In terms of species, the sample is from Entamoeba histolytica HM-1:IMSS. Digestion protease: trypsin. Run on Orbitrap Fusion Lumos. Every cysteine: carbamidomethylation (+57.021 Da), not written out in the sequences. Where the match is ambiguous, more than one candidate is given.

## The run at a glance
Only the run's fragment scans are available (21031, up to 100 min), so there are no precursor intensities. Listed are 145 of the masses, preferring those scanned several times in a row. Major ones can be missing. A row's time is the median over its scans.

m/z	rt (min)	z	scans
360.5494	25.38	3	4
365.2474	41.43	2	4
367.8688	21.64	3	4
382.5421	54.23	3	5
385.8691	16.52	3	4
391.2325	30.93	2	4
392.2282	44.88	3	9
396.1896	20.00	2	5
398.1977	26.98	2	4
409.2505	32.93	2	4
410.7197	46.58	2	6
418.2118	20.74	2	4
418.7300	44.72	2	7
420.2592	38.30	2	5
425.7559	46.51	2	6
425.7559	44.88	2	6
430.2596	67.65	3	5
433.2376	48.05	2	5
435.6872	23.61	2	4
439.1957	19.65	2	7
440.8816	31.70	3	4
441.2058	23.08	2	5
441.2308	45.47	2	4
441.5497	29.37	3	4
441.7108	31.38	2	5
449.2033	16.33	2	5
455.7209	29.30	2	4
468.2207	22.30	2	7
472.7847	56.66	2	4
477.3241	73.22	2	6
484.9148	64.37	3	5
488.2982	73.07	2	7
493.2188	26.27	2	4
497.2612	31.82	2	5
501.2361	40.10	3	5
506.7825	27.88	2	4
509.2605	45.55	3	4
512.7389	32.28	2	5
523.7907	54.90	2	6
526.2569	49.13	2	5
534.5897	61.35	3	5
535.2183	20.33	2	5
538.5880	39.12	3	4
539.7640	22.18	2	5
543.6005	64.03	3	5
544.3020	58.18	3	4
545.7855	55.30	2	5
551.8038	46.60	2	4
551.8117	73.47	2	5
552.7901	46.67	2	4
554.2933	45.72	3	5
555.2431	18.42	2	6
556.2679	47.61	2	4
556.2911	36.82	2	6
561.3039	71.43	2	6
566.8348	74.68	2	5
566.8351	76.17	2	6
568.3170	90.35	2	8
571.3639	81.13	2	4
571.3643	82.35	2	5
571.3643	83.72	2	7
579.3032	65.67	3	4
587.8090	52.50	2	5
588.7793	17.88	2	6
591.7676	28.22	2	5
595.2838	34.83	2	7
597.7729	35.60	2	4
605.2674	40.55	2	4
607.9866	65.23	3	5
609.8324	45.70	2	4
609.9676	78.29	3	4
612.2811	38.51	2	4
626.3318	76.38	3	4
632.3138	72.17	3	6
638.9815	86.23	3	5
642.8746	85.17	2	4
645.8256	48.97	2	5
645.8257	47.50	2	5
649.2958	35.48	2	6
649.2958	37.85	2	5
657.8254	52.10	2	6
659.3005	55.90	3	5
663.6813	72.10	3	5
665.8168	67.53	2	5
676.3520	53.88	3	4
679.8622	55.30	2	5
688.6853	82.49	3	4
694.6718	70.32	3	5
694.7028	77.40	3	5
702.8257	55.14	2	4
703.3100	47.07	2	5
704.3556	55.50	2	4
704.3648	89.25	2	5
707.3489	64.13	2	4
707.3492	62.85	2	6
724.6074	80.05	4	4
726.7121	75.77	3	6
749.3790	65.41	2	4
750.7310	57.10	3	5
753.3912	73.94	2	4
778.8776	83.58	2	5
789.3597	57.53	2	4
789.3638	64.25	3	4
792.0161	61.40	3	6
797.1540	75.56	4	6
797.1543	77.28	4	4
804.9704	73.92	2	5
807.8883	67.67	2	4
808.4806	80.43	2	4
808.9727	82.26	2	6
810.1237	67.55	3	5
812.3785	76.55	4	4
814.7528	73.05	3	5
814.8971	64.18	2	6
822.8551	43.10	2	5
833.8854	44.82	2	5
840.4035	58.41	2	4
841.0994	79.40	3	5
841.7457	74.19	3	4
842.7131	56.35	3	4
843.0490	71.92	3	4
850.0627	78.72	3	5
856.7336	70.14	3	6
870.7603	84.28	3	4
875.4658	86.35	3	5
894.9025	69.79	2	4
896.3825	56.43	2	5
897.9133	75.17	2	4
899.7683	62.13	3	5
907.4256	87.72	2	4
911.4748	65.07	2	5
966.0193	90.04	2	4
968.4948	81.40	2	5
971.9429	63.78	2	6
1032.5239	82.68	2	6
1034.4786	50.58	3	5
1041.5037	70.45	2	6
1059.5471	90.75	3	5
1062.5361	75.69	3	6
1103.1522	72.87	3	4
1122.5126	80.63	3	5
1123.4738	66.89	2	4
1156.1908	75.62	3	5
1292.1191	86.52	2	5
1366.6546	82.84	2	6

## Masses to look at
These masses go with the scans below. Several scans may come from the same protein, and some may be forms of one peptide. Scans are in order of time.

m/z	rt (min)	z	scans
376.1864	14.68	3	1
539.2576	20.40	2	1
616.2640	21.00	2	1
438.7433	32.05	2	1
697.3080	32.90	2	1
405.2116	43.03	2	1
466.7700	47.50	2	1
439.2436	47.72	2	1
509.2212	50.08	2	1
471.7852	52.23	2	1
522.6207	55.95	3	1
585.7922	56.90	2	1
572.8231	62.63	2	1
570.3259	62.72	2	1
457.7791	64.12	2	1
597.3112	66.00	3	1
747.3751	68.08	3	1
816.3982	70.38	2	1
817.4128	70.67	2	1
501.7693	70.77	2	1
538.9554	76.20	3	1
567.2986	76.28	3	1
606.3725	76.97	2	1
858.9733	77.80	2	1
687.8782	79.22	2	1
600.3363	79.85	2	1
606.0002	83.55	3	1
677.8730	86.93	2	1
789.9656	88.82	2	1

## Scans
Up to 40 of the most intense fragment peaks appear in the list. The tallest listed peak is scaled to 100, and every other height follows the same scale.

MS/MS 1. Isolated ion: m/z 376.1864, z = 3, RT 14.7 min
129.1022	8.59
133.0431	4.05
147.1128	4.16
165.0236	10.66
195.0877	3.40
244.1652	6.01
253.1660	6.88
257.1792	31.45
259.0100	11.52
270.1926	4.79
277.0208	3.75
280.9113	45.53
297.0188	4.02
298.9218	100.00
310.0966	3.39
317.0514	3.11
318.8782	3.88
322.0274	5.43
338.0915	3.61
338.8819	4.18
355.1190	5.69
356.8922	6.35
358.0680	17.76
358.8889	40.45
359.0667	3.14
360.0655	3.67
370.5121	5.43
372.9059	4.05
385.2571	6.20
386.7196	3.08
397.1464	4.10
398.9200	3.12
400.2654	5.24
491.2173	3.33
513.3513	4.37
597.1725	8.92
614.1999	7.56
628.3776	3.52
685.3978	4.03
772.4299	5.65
Peptide: CGHSGDLRPK
Assignment confidence: high
Not ruled out: none in contention
Protein: 60S ribosomal protein L40, putative (EHI_092470, C4LV09)
Interpreted peaks:
129.10  y1-H2O
133.04  a1
147.11  y1
244.17  y2
257.18  y4++
355.12  b3
370.51  prec-NH3+++
386.72  y7++
397.15  internal HSGD
400.27  y3
513.35  y4
614.20  b6
628.38  y5
685.40  y6
772.43  y7

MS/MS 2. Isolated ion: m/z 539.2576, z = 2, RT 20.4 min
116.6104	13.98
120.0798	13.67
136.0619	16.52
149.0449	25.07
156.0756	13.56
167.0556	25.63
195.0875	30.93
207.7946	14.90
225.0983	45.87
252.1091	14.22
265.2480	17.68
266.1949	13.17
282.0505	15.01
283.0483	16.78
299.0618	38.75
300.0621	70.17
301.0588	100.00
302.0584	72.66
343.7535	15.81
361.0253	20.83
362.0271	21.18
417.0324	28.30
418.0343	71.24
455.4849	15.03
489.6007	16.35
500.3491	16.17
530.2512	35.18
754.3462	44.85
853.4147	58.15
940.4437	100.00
Peptide: HSVGSNSSFR
Assignment confidence: fairly high
Not ruled out: none in contention
Protein: tRNA (Cytosine-5-)-methyltransferase, putative (EHI_103830, C4LVM5)
Interpreted peaks:
120.08  imm F
225.10  b2
530.25  prec-H2O++
754.35  y7
853.41  y8
940.44  y9

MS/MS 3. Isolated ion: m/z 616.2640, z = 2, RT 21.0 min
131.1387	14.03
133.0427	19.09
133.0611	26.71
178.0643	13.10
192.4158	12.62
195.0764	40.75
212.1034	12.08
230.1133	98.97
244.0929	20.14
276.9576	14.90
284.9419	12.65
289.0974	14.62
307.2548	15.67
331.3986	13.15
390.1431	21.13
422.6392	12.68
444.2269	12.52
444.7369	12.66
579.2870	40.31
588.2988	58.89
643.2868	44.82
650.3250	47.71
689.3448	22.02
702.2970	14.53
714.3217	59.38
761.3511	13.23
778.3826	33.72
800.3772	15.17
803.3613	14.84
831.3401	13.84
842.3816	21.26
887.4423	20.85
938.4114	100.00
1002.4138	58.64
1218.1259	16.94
Peptide: TQCQAGTYM[+15.9949]R
Assignment confidence: fairly high
Not ruled out: none in contention
Protein: Centromere/microtubule binding protein cbf5, putative (EHI_115300, C4M8E1)
Interpreted peaks:
133.04  imm C(cam)
212.10  b2-H2O
230.11  b2
390.14  b3
579.29  y5-CH4SO
643.29  y5
650.33  y6-CH4SO
714.32  y6
778.38  y7-CH4SO
842.38  y7
938.41  y8-CH4SO
1002.41  y8

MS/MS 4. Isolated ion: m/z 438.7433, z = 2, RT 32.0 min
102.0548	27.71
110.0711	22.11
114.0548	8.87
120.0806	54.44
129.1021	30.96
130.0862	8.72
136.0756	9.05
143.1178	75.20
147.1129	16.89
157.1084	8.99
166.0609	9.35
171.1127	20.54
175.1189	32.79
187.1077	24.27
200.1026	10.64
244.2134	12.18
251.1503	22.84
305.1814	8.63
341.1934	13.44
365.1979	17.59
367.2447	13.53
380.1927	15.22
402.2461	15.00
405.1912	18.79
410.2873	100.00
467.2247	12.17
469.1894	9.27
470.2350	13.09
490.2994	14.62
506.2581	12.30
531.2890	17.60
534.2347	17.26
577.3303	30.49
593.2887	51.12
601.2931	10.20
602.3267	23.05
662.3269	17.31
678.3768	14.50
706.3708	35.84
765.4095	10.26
Peptide: GLLSNSTGK
Assignment confidence: high
Not ruled out: none in contention
Protein: Cullin, putative (EHI_118180, C4LZ01)
Interpreted peaks:
129.10  y1-H2O
130.09  y1-NH3
143.12  a2
147.11  y1
171.11  b2
187.11  y2-NH3
305.18  y3
506.26  y5
593.29  y6
706.37  y7

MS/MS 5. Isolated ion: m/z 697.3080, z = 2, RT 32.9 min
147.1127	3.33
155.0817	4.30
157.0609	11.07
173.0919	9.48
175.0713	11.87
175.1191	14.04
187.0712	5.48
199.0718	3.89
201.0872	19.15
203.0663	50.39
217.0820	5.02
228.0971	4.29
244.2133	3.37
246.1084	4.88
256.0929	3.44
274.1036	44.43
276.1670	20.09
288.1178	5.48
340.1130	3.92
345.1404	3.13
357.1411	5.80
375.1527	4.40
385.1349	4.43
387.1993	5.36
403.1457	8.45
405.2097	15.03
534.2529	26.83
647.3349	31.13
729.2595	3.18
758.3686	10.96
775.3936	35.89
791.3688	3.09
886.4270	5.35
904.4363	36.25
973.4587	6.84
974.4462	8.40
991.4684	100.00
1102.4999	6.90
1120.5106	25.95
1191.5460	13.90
Peptide: SDAESEQLEETR
Assignment confidence: high
Not ruled out: none in contention
Protein: Cullin, putative (EHI_118180, C4LZ01)
Interpreted peaks:
173.09  internal AE-CO
175.07  a2
175.12  y1
187.07  internal DA
199.07  internal ES-H2O
201.09  internal AE
203.07  b2
217.08  internal ES
246.11  a3
256.09  b3-H2O
274.10  b3
276.17  y2
288.12  internal AES
345.14  internal SEQ
375.15  a4
385.13  b4-H2O
387.20  y3-H2O
403.15  b4
405.21  y3
534.25  y4
647.33  y5
758.37  y6-NH3
775.39  y6
886.43  y7-H2O
904.44  y7
973.46  y8-H2O
974.45  y8-NH3
991.47  y8
1102.50  y9-H2O
1120.51  y9
1191.55  y10

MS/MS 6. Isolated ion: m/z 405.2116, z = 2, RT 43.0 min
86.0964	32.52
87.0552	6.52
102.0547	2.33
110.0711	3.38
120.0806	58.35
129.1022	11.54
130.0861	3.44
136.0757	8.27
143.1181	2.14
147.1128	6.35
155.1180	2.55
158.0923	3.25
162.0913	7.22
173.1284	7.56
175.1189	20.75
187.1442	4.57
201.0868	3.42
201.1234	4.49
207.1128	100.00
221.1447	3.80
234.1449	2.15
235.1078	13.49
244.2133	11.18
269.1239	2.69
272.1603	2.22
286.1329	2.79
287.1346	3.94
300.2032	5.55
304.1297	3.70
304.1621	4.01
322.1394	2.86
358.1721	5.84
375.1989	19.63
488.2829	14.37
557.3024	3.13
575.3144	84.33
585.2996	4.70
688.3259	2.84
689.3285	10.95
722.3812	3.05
Peptide: SFSLAER
Assignment confidence: high
Not ruled out: none in contention
Protein: Cullin, putative (EHI_118180, C4LZ01)
Interpreted peaks:
86.10  imm L/I
102.05  imm E
120.08  imm F
158.09  y1-NH3
173.13  internal SL-CO
175.12  y1
201.09  internal AE
201.12  internal SL
207.11  a2
235.11  b2
272.16  internal SLA
287.13  y2-NH3
304.13  b3-H2O
304.16  y2
322.14  b3
358.17  y3-NH3
375.20  y3
488.28  y4
557.30  y5-H2O
575.31  y5
722.38  y6

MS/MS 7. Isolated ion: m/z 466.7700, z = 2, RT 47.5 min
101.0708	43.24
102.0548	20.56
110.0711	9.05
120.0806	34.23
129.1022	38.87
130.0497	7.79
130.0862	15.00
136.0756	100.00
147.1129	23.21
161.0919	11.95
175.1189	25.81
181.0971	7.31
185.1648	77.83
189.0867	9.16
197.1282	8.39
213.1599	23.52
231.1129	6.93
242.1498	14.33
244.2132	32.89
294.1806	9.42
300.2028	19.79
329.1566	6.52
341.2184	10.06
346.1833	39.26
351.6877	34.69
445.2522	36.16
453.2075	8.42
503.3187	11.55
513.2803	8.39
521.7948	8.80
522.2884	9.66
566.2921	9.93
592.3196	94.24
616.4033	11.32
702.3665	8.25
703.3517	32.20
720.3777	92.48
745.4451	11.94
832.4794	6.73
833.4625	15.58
Peptide: VLQFVGNR
Assignment confidence: high
Not ruled out: none in contention
Protein: Cullin, putative (EHI_118180, C4LZ01)
Interpreted peaks:
101.07  imm Q
120.08  imm F
175.12  y1
185.16  a2
213.16  b2
242.15  internal LQ
329.16  y3-NH3
341.22  b3
346.18  y3
445.25  y4
592.32  y5
703.35  y6-NH3
720.38  y6
833.46  y7

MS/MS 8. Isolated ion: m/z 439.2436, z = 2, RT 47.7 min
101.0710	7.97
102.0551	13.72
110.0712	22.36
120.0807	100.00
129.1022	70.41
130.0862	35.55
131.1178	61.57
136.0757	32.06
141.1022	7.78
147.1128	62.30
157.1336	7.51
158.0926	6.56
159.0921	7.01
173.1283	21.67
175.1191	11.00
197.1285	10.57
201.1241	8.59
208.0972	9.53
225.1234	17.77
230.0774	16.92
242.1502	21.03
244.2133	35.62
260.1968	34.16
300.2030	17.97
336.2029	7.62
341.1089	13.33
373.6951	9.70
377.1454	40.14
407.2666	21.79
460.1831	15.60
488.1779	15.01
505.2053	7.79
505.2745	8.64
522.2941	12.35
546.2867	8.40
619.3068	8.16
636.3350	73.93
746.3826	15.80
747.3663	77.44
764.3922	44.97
Peptide: LQNDFLK
Assignment confidence: high
Not ruled out: none in contention
Protein: Cullin, putative (EHI_118180, C4LZ01)
Interpreted peaks:
101.07  imm Q
120.08  imm F
129.10  y1-H2O
130.09  y1-NH3
147.11  y1
225.12  b2-NH3
230.08  internal ND
242.15  b2
260.20  y2
373.70  y6-H2O++
377.15  internal NDF
407.27  y3
505.21  internal QNDF
522.29  y4
619.31  y5-NH3
636.34  y5
746.38  y6-H2O
747.37  y6-NH3
764.39  y6

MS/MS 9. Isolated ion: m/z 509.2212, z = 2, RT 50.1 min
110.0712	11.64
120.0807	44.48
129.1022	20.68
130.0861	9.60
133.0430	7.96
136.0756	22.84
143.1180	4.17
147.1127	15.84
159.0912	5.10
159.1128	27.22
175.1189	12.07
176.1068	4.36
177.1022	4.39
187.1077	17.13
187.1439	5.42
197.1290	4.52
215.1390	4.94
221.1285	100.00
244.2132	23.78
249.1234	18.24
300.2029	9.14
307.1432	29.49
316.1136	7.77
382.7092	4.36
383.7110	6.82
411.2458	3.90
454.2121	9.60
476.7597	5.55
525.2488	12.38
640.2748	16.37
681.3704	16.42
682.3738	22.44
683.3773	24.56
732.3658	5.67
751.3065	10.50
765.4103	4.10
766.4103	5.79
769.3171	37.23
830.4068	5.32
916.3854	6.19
Peptide: TFEDAFCK
Assignment confidence: high
Not ruled out: none in contention
Protein: Cullin, putative (EHI_118180, C4LZ01)
Interpreted peaks:
120.08  imm F
129.10  y1-H2O
130.09  y1-NH3
133.04  imm C(cam)
147.11  y1
221.13  a2
249.12  b2
307.14  y2
316.11  internal EDA
454.21  y3
525.25  y4
640.27  y5
751.31  y6-H2O
769.32  y6
916.39  y7

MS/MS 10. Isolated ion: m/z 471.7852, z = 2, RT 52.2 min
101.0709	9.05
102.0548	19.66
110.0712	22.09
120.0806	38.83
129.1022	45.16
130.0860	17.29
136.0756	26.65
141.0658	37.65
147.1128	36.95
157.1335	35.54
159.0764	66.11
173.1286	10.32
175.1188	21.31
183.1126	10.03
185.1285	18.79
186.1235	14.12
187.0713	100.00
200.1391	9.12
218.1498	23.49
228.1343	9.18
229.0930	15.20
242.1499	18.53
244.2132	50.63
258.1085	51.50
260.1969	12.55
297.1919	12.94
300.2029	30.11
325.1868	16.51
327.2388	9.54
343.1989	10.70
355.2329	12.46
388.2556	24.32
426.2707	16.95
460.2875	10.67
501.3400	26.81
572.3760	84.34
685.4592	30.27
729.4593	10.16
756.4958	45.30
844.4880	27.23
Peptide: GEAIALGIAK
Assignment confidence: high
Not ruled out: none in contention
Protein: Centromere/microtubule binding protein cbf5, putative (EHI_115300, C4M8E1)
Interpreted peaks:
102.05  imm E
129.10  y1-H2O
130.09  y1-NH3
147.11  y1
157.13  internal AI-CO
159.08  a2
185.13  internal AI
187.07  b2
200.14  y2-H2O
218.15  y2
242.15  internal ALG
258.11  b3
355.23  internal IALG
388.26  y4
501.34  y5
572.38  y6
685.46  y7
756.50  y8

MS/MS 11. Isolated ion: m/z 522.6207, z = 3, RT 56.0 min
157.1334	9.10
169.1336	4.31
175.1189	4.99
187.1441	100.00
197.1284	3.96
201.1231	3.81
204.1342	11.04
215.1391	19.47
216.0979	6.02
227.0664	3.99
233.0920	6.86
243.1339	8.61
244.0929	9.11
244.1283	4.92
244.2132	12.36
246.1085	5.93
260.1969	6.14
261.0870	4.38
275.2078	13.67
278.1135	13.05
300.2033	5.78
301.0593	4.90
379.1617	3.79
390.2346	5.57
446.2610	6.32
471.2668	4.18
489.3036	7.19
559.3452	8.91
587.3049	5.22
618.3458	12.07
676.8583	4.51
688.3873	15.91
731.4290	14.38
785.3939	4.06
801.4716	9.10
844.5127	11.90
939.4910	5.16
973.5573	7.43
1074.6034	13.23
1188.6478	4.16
Peptide: TIYNTELLEVDKK
Assignment confidence: high
Not ruled out: none in contention
Protein: Centromere/microtubule binding protein cbf5, putative (EHI_115300, C4M8E1)
Interpreted peaks:
187.14  a2
197.13  b2-H2O
215.14  b2
216.10  internal NT
243.13  internal EL
244.13  internal DK
275.21  y2
278.11  internal YN
379.16  internal YNT
390.23  y3
489.30  y4
618.35  y5
731.43  y6
844.51  y7
973.56  y8
1074.60  y9
1188.65  y10

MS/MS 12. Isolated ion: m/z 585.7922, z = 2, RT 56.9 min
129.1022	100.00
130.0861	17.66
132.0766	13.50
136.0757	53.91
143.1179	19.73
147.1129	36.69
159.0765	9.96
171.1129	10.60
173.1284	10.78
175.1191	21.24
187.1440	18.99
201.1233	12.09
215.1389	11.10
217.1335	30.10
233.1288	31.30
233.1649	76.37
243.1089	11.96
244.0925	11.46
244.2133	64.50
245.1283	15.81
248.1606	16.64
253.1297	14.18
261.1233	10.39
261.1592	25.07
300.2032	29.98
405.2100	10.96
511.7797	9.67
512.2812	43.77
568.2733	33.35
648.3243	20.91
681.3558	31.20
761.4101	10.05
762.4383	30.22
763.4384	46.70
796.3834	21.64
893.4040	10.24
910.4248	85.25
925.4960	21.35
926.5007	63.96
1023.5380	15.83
Peptide: FLNDIYTER
Assignment confidence: high
Not ruled out: none in contention
Protein: Rab GDP dissociation inhibitor, putative (EHI_074100, C4M2Z9)
Interpreted peaks:
136.08  imm Y
175.12  y1
233.16  a2
261.16  b2
405.21  y3
568.27  y4
681.36  y5
796.38  y6
893.40  y7-NH3
910.42  y7

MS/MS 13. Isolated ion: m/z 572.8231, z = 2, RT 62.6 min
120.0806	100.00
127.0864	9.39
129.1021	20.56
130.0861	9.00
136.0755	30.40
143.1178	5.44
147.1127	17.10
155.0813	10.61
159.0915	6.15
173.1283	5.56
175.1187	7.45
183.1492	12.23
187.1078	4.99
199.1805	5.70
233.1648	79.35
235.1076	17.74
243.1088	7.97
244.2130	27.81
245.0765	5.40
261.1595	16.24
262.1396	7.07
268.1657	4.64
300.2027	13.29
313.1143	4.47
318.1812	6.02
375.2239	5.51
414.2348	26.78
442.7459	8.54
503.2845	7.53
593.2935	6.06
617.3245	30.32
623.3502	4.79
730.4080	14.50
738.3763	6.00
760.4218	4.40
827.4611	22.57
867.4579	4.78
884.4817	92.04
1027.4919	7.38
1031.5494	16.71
Peptide: LFGPINQLDK
Assignment confidence: high
Not ruled out: none in contention
Protein: Cullin, putative (EHI_118180, C4LZ01)
Interpreted peaks:
120.08  imm F
127.09  internal GP-CO
129.10  y1-H2O
130.09  y1-NH3
147.11  y1
155.08  internal GP
233.16  a2
243.11  internal NQ
261.16  b2
262.14  y2
268.17  internal GPI
318.18  b3
375.22  y3
414.23  y7++
442.75  y8++
503.28  y4
617.32  y5
730.41  y6
827.46  y7
867.46  y8-NH3
884.48  y8
1031.55  y9

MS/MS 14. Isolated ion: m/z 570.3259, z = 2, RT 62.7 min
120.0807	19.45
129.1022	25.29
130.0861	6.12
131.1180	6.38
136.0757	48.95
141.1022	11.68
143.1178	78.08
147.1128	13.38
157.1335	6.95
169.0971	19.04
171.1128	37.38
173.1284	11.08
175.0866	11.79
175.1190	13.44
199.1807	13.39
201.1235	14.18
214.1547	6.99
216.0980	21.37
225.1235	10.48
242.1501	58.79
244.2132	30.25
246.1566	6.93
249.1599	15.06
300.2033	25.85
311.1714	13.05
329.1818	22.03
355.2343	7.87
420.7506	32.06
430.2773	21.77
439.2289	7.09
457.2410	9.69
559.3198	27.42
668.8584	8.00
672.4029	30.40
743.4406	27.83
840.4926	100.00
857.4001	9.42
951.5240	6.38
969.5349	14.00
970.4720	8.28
Peptide: GIEPALEAIAR
Assignment confidence: high
Not ruled out: none in contention
Protein: 60S ribosomal protein L40, putative (EHI_092470, C4LV09)
Interpreted peaks:
141.10  internal PA-CO
143.12  a2
169.10  internal PA
171.11  b2
175.12  y1
246.16  y2
420.75  y8++
430.28  y4
559.32  y5
672.40  y6
743.44  y7
840.49  y8
951.52  y9-H2O
969.53  y9

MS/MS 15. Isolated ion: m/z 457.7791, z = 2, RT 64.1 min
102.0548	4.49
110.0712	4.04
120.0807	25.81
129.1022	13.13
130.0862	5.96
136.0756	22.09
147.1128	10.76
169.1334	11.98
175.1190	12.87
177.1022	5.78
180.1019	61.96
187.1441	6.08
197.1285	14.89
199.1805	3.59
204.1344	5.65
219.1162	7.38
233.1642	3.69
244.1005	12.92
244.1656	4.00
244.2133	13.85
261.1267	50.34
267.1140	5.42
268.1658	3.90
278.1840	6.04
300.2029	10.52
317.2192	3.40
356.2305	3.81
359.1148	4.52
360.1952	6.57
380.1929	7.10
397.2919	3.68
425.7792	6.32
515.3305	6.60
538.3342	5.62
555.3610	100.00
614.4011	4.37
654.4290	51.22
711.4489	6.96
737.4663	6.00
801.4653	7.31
Peptide: LM[+15.9949]VPGLLR
Assignment confidence: high
Not ruled out: none in contention
Protein: Centromere/microtubule binding protein cbf5, putative (EHI_115300, C4M8E1)
Interpreted peaks:
175.12  y1
197.13  b2-CH4SO
261.13  b2
268.17  internal PGL
278.18  y5++
360.20  b3
425.78  prec-CH4SO++
538.33  y5-NH3
555.36  y5
654.43  y6
737.47  y7-CH4SO
801.47  y7

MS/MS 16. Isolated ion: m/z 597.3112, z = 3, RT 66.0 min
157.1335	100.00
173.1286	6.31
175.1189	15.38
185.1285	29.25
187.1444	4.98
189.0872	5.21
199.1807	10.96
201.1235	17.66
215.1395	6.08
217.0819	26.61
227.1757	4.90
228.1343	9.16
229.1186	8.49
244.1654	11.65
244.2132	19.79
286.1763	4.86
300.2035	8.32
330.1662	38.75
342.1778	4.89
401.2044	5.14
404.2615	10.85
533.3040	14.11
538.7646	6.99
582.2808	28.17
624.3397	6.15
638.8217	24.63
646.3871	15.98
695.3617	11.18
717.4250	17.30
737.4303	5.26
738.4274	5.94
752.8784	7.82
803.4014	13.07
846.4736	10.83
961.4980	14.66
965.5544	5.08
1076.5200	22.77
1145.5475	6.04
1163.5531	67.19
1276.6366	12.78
Peptide: AITDLLSDDEALETKR
Assignment confidence: high
Not ruled out: none in contention
Protein: ENTH domain protein, putative (EHI_105110, C4M116)
Interpreted peaks:
157.13  a2
173.13  internal LS-CO
175.12  y1
185.13  b2
187.14  internal IT-CO
189.09  internal TD-CO
199.18  internal LL-CO
201.12  internal LS
215.14  internal IT
217.08  internal TD
227.18  internal LL
229.12  internal DL
286.18  b3
330.17  internal ITD
401.20  b4
404.26  y3
533.30  y4
538.76  y9++
582.28  y10++
638.82  y11++
646.39  y5
695.36  y12++
717.43  y6
752.88  y13++
803.40  y14++
846.47  y7
961.50  y8
1076.52  y9
1145.55  y10-H2O
1163.55  y10
1276.64  y11

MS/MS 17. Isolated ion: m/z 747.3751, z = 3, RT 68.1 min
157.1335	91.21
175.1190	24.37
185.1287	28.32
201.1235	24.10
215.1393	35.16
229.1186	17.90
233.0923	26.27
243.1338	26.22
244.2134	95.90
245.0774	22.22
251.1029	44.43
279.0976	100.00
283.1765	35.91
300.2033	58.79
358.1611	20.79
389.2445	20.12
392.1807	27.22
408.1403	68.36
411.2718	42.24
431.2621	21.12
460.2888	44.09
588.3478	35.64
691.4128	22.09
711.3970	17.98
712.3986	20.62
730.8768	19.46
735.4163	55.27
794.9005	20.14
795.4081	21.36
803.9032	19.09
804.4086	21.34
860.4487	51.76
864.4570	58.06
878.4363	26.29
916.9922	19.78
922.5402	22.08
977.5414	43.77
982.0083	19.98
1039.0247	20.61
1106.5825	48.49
Peptide: YDEILEQDKELEFQAITR
Assignment confidence: high
Not ruled out: none in contention
Protein: Cullin, putative (EHI_118180, C4LZ01)
Interpreted peaks:
157.13  internal AI-CO
175.12  y1
185.13  internal AI
215.14  internal IT
243.13  internal EI
245.08  internal DE
251.10  a2
279.10  b2
358.16  internal DEI
408.14  b3
460.29  y4
588.35  y5
730.88  y12-NH3++
735.42  y6
794.90  y13-H2O++
795.41  y13-H2O++ isotope
803.90  y13++
804.41  y13++ isotope
860.45  y14++
864.46  y7
916.99  y15++
977.54  y8
1039.02  y17++
1106.58  y9

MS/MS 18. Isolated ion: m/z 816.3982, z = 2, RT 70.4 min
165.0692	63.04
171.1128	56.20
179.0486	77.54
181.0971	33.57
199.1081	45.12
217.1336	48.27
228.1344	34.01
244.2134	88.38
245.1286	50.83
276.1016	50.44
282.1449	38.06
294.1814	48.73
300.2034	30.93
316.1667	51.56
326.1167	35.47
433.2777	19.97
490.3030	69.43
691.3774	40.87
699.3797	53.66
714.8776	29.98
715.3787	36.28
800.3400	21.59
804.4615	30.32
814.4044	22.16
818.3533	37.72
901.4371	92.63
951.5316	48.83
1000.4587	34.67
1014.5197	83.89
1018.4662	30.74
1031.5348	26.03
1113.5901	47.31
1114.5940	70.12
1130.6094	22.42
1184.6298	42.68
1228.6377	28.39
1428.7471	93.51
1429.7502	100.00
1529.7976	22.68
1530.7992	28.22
Peptide: M[+15.9949]QQNYFLSNPVFK
Assignment confidence: high
Not ruled out: none in contention
Protein: Cullin, putative (EHI_118180, C4LZ01)
Interpreted peaks:
276.10  b2
294.18  y2
490.30  y4
691.38  y6
804.46  y7
951.53  y8
1114.59  y9
1228.64  y10

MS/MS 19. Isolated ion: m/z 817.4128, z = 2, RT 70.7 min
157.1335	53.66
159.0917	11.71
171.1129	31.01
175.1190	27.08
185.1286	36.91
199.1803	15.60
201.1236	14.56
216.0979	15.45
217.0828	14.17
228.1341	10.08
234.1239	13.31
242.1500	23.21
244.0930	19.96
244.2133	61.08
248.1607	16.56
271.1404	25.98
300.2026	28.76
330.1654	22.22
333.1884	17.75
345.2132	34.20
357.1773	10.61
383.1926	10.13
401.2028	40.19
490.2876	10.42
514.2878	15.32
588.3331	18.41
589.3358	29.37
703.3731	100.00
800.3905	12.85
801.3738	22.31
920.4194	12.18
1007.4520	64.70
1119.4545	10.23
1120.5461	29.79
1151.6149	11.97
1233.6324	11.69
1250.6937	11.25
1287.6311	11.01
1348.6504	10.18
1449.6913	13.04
Against scan 16, the neutral mass is about 156.10 Da lighter. Recurring here: that scan's b2 and b4. Moved by the same mass: scan 16's y3 to 248.16 (y2 here), y5 to 490.29 (y4 here), y9 to 920.42 (y8 here), y10 to 1007.45 (y9 here), y11 to 1120.55 (y10 here).
Peptide: AITDLLSDDEALETK
Assignment confidence: high
Not ruled out: none in contention
Protein: ENTH domain protein, putative (EHI_105110, C4M116)
Interpreted peaks:
157.13  a2
185.13  b2
248.16  y2
330.17  internal ITD
383.19  b4-H2O
401.20  b4
490.29  y4
514.29  b5
920.42  y8
1007.45  y9
1120.55  y10
1233.63  y11
1348.65  y12
1449.69  y13

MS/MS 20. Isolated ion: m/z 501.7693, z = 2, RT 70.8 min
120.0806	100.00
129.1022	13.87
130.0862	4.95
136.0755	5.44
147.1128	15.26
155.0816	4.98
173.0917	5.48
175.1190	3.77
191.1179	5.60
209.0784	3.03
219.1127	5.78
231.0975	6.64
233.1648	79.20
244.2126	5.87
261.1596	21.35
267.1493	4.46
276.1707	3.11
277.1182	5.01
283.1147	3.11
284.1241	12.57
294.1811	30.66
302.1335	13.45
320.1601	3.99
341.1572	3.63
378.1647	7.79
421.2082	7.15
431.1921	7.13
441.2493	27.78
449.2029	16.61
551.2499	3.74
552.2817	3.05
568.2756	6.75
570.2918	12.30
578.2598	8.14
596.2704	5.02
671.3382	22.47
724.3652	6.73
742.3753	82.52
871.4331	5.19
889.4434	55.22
Peptide: IFATEFFK
Assignment confidence: high
Not ruled out: none in contention
Protein: Cullin, putative (EHI_118180, C4LZ01)
Interpreted peaks:
120.08  imm F
129.10  y1-H2O
130.09  y1-NH3
147.11  y1
155.08  internal AT-H2O
173.09  internal AT
191.12  internal FA-CO
219.11  internal FA
231.10  internal TE
233.16  a2
261.16  b2
276.17  y2-H2O
277.12  internal EF
284.12  internal ATE-H2O
294.18  y2
302.13  internal ATE
320.16  internal FAT
378.16  internal TEF
441.25  y3
449.20  internal FATE
552.28  y4-H2O
570.29  y4
671.34  y5
724.37  y6-H2O
742.38  y6
871.43  y7-H2O
889.44  y7

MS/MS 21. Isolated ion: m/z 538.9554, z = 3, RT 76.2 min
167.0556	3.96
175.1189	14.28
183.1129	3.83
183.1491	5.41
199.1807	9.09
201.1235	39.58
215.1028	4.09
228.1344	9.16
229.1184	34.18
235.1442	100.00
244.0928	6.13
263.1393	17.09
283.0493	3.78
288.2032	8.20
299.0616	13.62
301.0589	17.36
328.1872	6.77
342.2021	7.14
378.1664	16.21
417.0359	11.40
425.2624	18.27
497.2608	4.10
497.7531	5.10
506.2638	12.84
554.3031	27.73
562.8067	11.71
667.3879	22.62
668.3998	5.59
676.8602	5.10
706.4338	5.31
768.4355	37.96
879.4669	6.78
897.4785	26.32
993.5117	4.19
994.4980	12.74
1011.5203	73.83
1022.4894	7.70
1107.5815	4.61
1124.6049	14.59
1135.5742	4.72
Peptide: YVDLINETIEHLR
Assignment confidence: high
Not ruled out: none in contention
Protein: Cullin, putative (EHI_118180, C4LZ01)
Interpreted peaks:
175.12  y1
201.12  internal DL-CO
215.10  internal VD
228.13  internal IN
229.12  internal DL
235.14  a2
244.09  internal NE
263.14  b2
288.20  y2
328.19  internal VDL
342.20  internal DLI
378.17  b3
425.26  y3
497.26  y8-H2O++
497.75  y8-NH3++
506.26  y8++
554.30  y4
562.81  y9++
667.39  y5
676.86  y11++
768.44  y6
879.47  y7-H2O
897.48  y7
993.51  y8-H2O
994.50  y8-NH3
1011.52  y8
1107.58  y9-NH3
1124.60  y9

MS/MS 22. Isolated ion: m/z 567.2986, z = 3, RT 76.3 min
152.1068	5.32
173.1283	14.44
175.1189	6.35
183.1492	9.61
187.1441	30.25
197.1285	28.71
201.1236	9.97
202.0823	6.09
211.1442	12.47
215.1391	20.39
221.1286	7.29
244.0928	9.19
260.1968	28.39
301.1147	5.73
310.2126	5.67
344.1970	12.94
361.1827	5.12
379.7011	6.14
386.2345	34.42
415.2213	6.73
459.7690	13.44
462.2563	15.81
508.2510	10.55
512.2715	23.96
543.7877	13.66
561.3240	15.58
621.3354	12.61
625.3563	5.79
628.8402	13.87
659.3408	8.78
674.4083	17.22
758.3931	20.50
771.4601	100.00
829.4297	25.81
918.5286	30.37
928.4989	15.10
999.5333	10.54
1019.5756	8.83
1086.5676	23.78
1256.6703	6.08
Peptide: LSNEGLSAVAHLFGER
Assignment confidence: high
Not ruled out: none in contention
Protein: tRNA (Cytosine-5-)-methyltransferase, putative (EHI_103830, C4LVM5)
Interpreted peaks:
173.13  a2
175.12  y1
201.12  b2
301.11  internal NEG
361.18  y3
379.70  y6++
415.22  y7++
508.25  y4
543.79  y10++
621.34  y5
628.84  y12++
758.39  y6
829.43  y7
928.50  y8
999.53  y9
1086.57  y10
1256.67  y12
Likely co-fragmented peptide: LTFPLVSDIK (2+, m/z 566.83): b2 215.14, y2 260.20, y4 462.26, y5 561.32, y6 674.41, y7 771.46, y8 918.53, y9 1019.58

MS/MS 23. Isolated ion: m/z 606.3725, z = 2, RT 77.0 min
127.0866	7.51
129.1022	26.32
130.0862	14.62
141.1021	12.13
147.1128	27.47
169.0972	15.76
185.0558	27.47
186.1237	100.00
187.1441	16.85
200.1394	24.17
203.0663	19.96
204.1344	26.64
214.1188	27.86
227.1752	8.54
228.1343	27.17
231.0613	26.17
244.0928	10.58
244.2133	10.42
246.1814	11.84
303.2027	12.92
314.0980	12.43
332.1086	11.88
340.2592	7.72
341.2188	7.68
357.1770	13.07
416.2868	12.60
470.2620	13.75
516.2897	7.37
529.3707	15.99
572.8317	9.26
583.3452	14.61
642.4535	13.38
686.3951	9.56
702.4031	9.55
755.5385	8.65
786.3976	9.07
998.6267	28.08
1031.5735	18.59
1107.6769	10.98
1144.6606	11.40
Peptide: NVDQLILLVGK
Assignment confidence: high
Not ruled out: none in contention
Protein: Uncharacterized protein (EHI_130720, C4LXF0)
Interpreted peaks:
129.10  y1-H2O
130.09  y1-NH3
147.11  y1
186.12  a2
204.13  y2
214.12  b2
227.18  internal LI
244.09  internal DQ
303.20  y3
340.26  internal LIL
357.18  internal DQL
416.29  y4
470.26  internal DQLI
529.37  y5
642.45  y6
755.54  y7
998.63  y9
Likely co-fragmented peptide: DDTLNILSNKVEDIVK (3+, m/z 606.00): b2 231.06, y2 246.18, b3 332.11, y6 702.40, y9 1031.57, y10 1144.66

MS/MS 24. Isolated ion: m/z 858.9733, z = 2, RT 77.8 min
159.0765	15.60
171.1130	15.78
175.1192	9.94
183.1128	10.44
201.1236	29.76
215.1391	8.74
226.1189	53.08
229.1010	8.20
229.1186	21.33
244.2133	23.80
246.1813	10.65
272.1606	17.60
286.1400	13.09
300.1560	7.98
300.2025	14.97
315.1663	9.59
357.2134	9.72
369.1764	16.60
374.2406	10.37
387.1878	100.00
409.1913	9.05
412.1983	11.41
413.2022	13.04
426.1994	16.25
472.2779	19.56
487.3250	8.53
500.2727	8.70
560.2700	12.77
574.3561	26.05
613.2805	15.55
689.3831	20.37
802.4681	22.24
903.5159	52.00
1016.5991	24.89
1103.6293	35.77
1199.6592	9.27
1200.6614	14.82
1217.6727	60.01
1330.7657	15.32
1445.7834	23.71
Peptide: TGIDINSLTLDSLQVK
Assignment confidence: high
Not ruled out: none in contention
Protein: ENTH domain protein, putative (EHI_105110, C4M116)
Interpreted peaks:
159.08  b2
171.11  internal GI
183.11  internal SL-H2O
201.12  internal SL
215.14  internal LT
229.12  internal ID
246.18  y2
272.16  b3
286.14  internal GID
315.17  internal INS
357.21  y3-NH3
369.18  b4-H2O
374.24  y3
387.19  b4
472.28  a5
487.33  y4
500.27  b5
574.36  y5
689.38  y6
802.47  y7
903.52  y8
1016.60  y9
1103.63  y10
1199.66  y11-H2O
1217.67  y11
1330.77  y12
1445.78  y13

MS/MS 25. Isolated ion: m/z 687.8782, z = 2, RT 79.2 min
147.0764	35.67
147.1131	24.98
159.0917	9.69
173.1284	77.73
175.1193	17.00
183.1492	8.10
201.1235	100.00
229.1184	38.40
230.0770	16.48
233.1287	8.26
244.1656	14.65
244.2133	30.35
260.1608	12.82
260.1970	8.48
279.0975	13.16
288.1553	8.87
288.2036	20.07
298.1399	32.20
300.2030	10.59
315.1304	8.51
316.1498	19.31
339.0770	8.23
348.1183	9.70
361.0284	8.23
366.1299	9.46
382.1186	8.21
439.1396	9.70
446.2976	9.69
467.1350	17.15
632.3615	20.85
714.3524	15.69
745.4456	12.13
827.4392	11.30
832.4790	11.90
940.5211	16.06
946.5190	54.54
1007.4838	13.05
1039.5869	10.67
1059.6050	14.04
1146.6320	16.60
Peptide: DLSLNSLADSVIK
Assignment confidence: high
Not ruled out: none in contention
Protein: Uncharacterized protein (EHI_118770, C4LYM5)
Interpreted peaks:
147.11  y1
201.12  a2
229.12  b2
260.20  y2
288.16  a3
298.14  b3-H2O
316.15  b3
446.30  y4
632.36  y6
745.45  y7
832.48  y8
946.52  y9
1059.61  y10
1146.63  y11

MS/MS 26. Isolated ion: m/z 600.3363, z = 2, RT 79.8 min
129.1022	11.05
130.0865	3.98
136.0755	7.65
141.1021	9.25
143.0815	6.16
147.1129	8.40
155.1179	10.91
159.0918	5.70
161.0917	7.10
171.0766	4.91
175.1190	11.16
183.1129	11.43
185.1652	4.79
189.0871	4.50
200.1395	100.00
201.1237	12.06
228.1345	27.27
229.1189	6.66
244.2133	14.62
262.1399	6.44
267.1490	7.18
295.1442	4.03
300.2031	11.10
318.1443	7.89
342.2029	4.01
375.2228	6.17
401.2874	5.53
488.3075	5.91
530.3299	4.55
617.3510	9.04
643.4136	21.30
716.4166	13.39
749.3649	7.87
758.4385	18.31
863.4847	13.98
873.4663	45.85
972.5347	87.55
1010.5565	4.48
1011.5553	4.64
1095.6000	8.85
Peptide: NIVDDLELLR
Assignment confidence: high
Not ruled out: none in contention
Protein: Hsp70 family protein (EHI_111080, C4M5H5)
Interpreted peaks:
175.12  y1
200.14  a2
201.12  internal DL-CO
228.13  b2
229.12  internal DL
401.29  y3
530.33  y4
643.41  y5
758.44  y6
873.47  y7
972.53  y8
Likely co-fragmented peptide: STFFVELLDK (2+, m/z 599.82): y1 147.11, b2 189.09, y2 262.14, y3 375.22, y4 488.31, y5 617.35, y6 716.42, y7 863.48, y8 1010.56

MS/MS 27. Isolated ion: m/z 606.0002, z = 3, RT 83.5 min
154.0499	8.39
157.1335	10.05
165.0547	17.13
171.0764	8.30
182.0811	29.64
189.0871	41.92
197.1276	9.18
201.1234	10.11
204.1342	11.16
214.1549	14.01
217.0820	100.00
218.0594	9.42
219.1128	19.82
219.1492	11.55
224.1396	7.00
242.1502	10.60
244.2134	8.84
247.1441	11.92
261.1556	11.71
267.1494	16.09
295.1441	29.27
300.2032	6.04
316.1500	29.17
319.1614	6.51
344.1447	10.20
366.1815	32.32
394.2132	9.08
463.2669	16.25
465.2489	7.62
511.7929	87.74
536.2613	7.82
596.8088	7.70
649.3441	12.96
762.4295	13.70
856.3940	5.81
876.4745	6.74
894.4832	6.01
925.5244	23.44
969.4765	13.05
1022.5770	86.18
Peptide: SEVFFAIPPFGHLINK
Assignment confidence: fairly high
Not ruled out: none in contention
Protein: Transmembrane protein (EHI_183470, C4M726)
Interpreted peaks:
189.09  a2
217.08  b2
219.11  internal FA
219.15  internal VF-CO
247.14  internal VF
261.16  y2
267.15  internal FF-CO
295.14  internal FF
316.15  b3
366.18  internal FFA
394.21  internal VFF
463.27  y8++
465.25  internal VFFA
511.79  y9++
536.26  internal PPFGH
649.34  internal PPFGHL
925.52  y8
1022.58  y9

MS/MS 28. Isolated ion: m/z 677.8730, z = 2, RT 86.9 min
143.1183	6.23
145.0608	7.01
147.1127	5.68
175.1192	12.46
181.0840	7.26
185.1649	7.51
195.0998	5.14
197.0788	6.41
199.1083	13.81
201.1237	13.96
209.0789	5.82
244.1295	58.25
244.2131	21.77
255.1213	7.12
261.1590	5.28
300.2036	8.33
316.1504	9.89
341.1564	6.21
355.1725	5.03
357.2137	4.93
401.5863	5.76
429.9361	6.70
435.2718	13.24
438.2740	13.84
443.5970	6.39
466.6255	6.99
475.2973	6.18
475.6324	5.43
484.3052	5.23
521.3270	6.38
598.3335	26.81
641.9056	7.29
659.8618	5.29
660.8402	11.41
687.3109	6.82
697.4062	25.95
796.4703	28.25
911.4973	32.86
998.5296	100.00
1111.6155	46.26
Peptide: SGVLSDVVYLFR
Assignment confidence: high
Not ruled out: none in contention
Protein: Beige/BEACH domain containing protein (EHI_056360, C4M6Y6)
Interpreted peaks:
145.06  b2
175.12  y1
201.12  internal LS
244.13  b3
261.16  internal LF
316.15  internal LSD
357.21  b4
435.27  y3
598.33  y4
697.41  y5
796.47  y6
911.50  y7
998.53  y8
1111.62  y9

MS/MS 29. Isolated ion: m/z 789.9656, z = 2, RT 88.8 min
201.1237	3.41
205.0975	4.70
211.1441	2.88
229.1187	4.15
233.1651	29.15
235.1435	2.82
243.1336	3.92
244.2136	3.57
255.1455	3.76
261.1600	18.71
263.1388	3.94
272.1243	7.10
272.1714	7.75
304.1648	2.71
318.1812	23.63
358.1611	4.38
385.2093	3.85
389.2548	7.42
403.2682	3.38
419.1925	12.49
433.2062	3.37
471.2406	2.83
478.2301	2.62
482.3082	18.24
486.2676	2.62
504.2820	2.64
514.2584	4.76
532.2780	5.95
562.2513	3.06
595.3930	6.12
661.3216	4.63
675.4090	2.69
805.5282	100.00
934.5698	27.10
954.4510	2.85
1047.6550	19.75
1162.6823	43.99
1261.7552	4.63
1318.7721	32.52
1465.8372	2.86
Peptide: IFGVDLEPILPIPR
Assignment confidence: high
Not ruled out: none in contention
Protein: Putative rRNA methyltransferase (EHI_088070, C4M6R5)
Interpreted peaks:
201.12  internal DL-CO
205.10  internal FG
211.14  internal PI
229.12  internal DL
233.17  a2
243.13  internal LE
255.15  y2-NH3
261.16  b2
272.12  internal GVD
272.17  y2
304.16  internal FGV
318.18  b3
358.16  internal DLE
385.21  internal GVDL
403.27  y7++
419.19  internal FGVD
482.31  y4
504.28  a5
532.28  b5
595.39  y5
805.53  y7
934.57  y8
1047.66  y9
1162.68  y10
1261.76  y11
1318.77  y12
1465.84  y13

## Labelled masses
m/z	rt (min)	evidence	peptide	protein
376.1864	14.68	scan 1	CGHSGDLRPK	60S ribosomal protein L40, putative (C4LV09)
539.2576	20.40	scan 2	HSVGSNSSFR	tRNA (Cytosine-5-)-methyltransferase, putative (C4LVM5)
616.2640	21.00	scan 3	TQCQAGTYM[+15.9949]R	Centromere/microtubule binding protein cbf5, putative (C4M8E1)
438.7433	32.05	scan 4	GLLSNSTGK	Cullin, putative (C4LZ01)
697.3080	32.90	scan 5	SDAESEQLEETR	Cullin, putative (C4LZ01)
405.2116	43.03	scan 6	SFSLAER	Cullin, putative (C4LZ01)
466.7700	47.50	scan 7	VLQFVGNR	Cullin, putative (C4LZ01)
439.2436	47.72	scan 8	LQNDFLK	Cullin, putative (C4LZ01)
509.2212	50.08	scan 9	TFEDAFCK	Cullin, putative (C4LZ01)
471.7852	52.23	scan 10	GEAIALGIAK	Centromere/microtubule binding protein cbf5, putative (C4M8E1)
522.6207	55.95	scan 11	TIYNTELLEVDKK	Centromere/microtubule binding protein cbf5, putative (C4M8E1)
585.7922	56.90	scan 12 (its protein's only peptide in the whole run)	FLNDIYTER	Rab GDP dissociation inhibitor, putative (C4M2Z9) (rests on one peptide)
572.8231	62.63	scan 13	LFGPINQLDK	Cullin, putative (C4LZ01)
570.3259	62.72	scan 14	GIEPALEAIAR	60S ribosomal protein L40, putative (C4LV09)
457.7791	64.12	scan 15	LM[+15.9949]VPGLLR	Centromere/microtubule binding protein cbf5, putative (C4M8E1)
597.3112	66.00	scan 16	AITDLLSDDEALETKR	ENTH domain protein, putative (C4M116)
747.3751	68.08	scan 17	YDEILEQDKELEFQAITR	Cullin, putative (C4LZ01)
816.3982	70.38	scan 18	M[+15.9949]QQNYFLSNPVFK	Cullin, putative (C4LZ01)
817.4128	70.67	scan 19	AITDLLSDDEALETK	ENTH domain protein, putative (C4M116)
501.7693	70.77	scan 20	IFATEFFK	Cullin, putative (C4LZ01)
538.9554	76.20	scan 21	YVDLINETIEHLR	Cullin, putative (C4LZ01)
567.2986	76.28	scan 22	LSNEGLSAVAHLFGER	tRNA (Cytosine-5-)-methyltransferase, putative (C4LVM5)
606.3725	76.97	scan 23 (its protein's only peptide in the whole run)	NVDQLILLVGK	Uncharacterized protein (C4LXF0) (rests on one peptide)
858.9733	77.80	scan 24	TGIDINSLTLDSLQVK	ENTH domain protein, putative (C4M116)
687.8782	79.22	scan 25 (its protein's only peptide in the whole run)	DLSLNSLADSVIK	Uncharacterized protein (C4LYM5) (rests on one peptide)
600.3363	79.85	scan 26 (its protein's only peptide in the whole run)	NIVDDLELLR	Hsp70 family protein (C4M5H5) (rests on one peptide)
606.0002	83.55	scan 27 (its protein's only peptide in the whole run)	SEVFFAIPPFGHLINK	Transmembrane protein (C4M726) (rests on one peptide)
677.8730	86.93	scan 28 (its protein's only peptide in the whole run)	SGVLSDVVYLFR	Beige/BEACH domain containing protein (C4M6Y6) (rests on one peptide)
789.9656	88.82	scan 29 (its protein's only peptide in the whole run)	IFGVDLEPILPIPR	Putative rRNA methyltransferase (C4M6R5) (rests on one peptide)

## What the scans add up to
- Scans 1 and 14: 2 peptides of 60S ribosomal protein L40, putative (EHI_092470, C4LV09). These scans cover residues 2-12 and 40-49 of its 56 residues.
- Scans 2 and 22: 2 peptides of tRNA (Cytosine-5-)-methyltransferase, putative (EHI_103830, C4LVM5). These scans cover residues 503-528 of its 630 residues.
- Scans 3, 10, 11 and 15: 4 peptides of Centromere/microtubule binding protein cbf5, putative (EHI_115300, C4M8E1). These scans cover residues 166-178, 186-195, 283-290 and 308-317 of its 484 residues.
- Scans 4, 5, 6, 7, 8, 9, 13, 17, 18, 20 and 21: 11 peptides of Cullin, putative (EHI_118180, C4LZ01). These scans cover residues 33-39, 194-201, 209-216, 253-259, 269-296, 344-356, 418-425, 614-622, 661-672 and 692-704 of its 741 residues.
- Scans 16, 19 and 24: 3 peptides of ENTH domain protein, putative (EHI_105110, C4M116). These scans cover residues 104-119 and 316-331 of its 349 residues.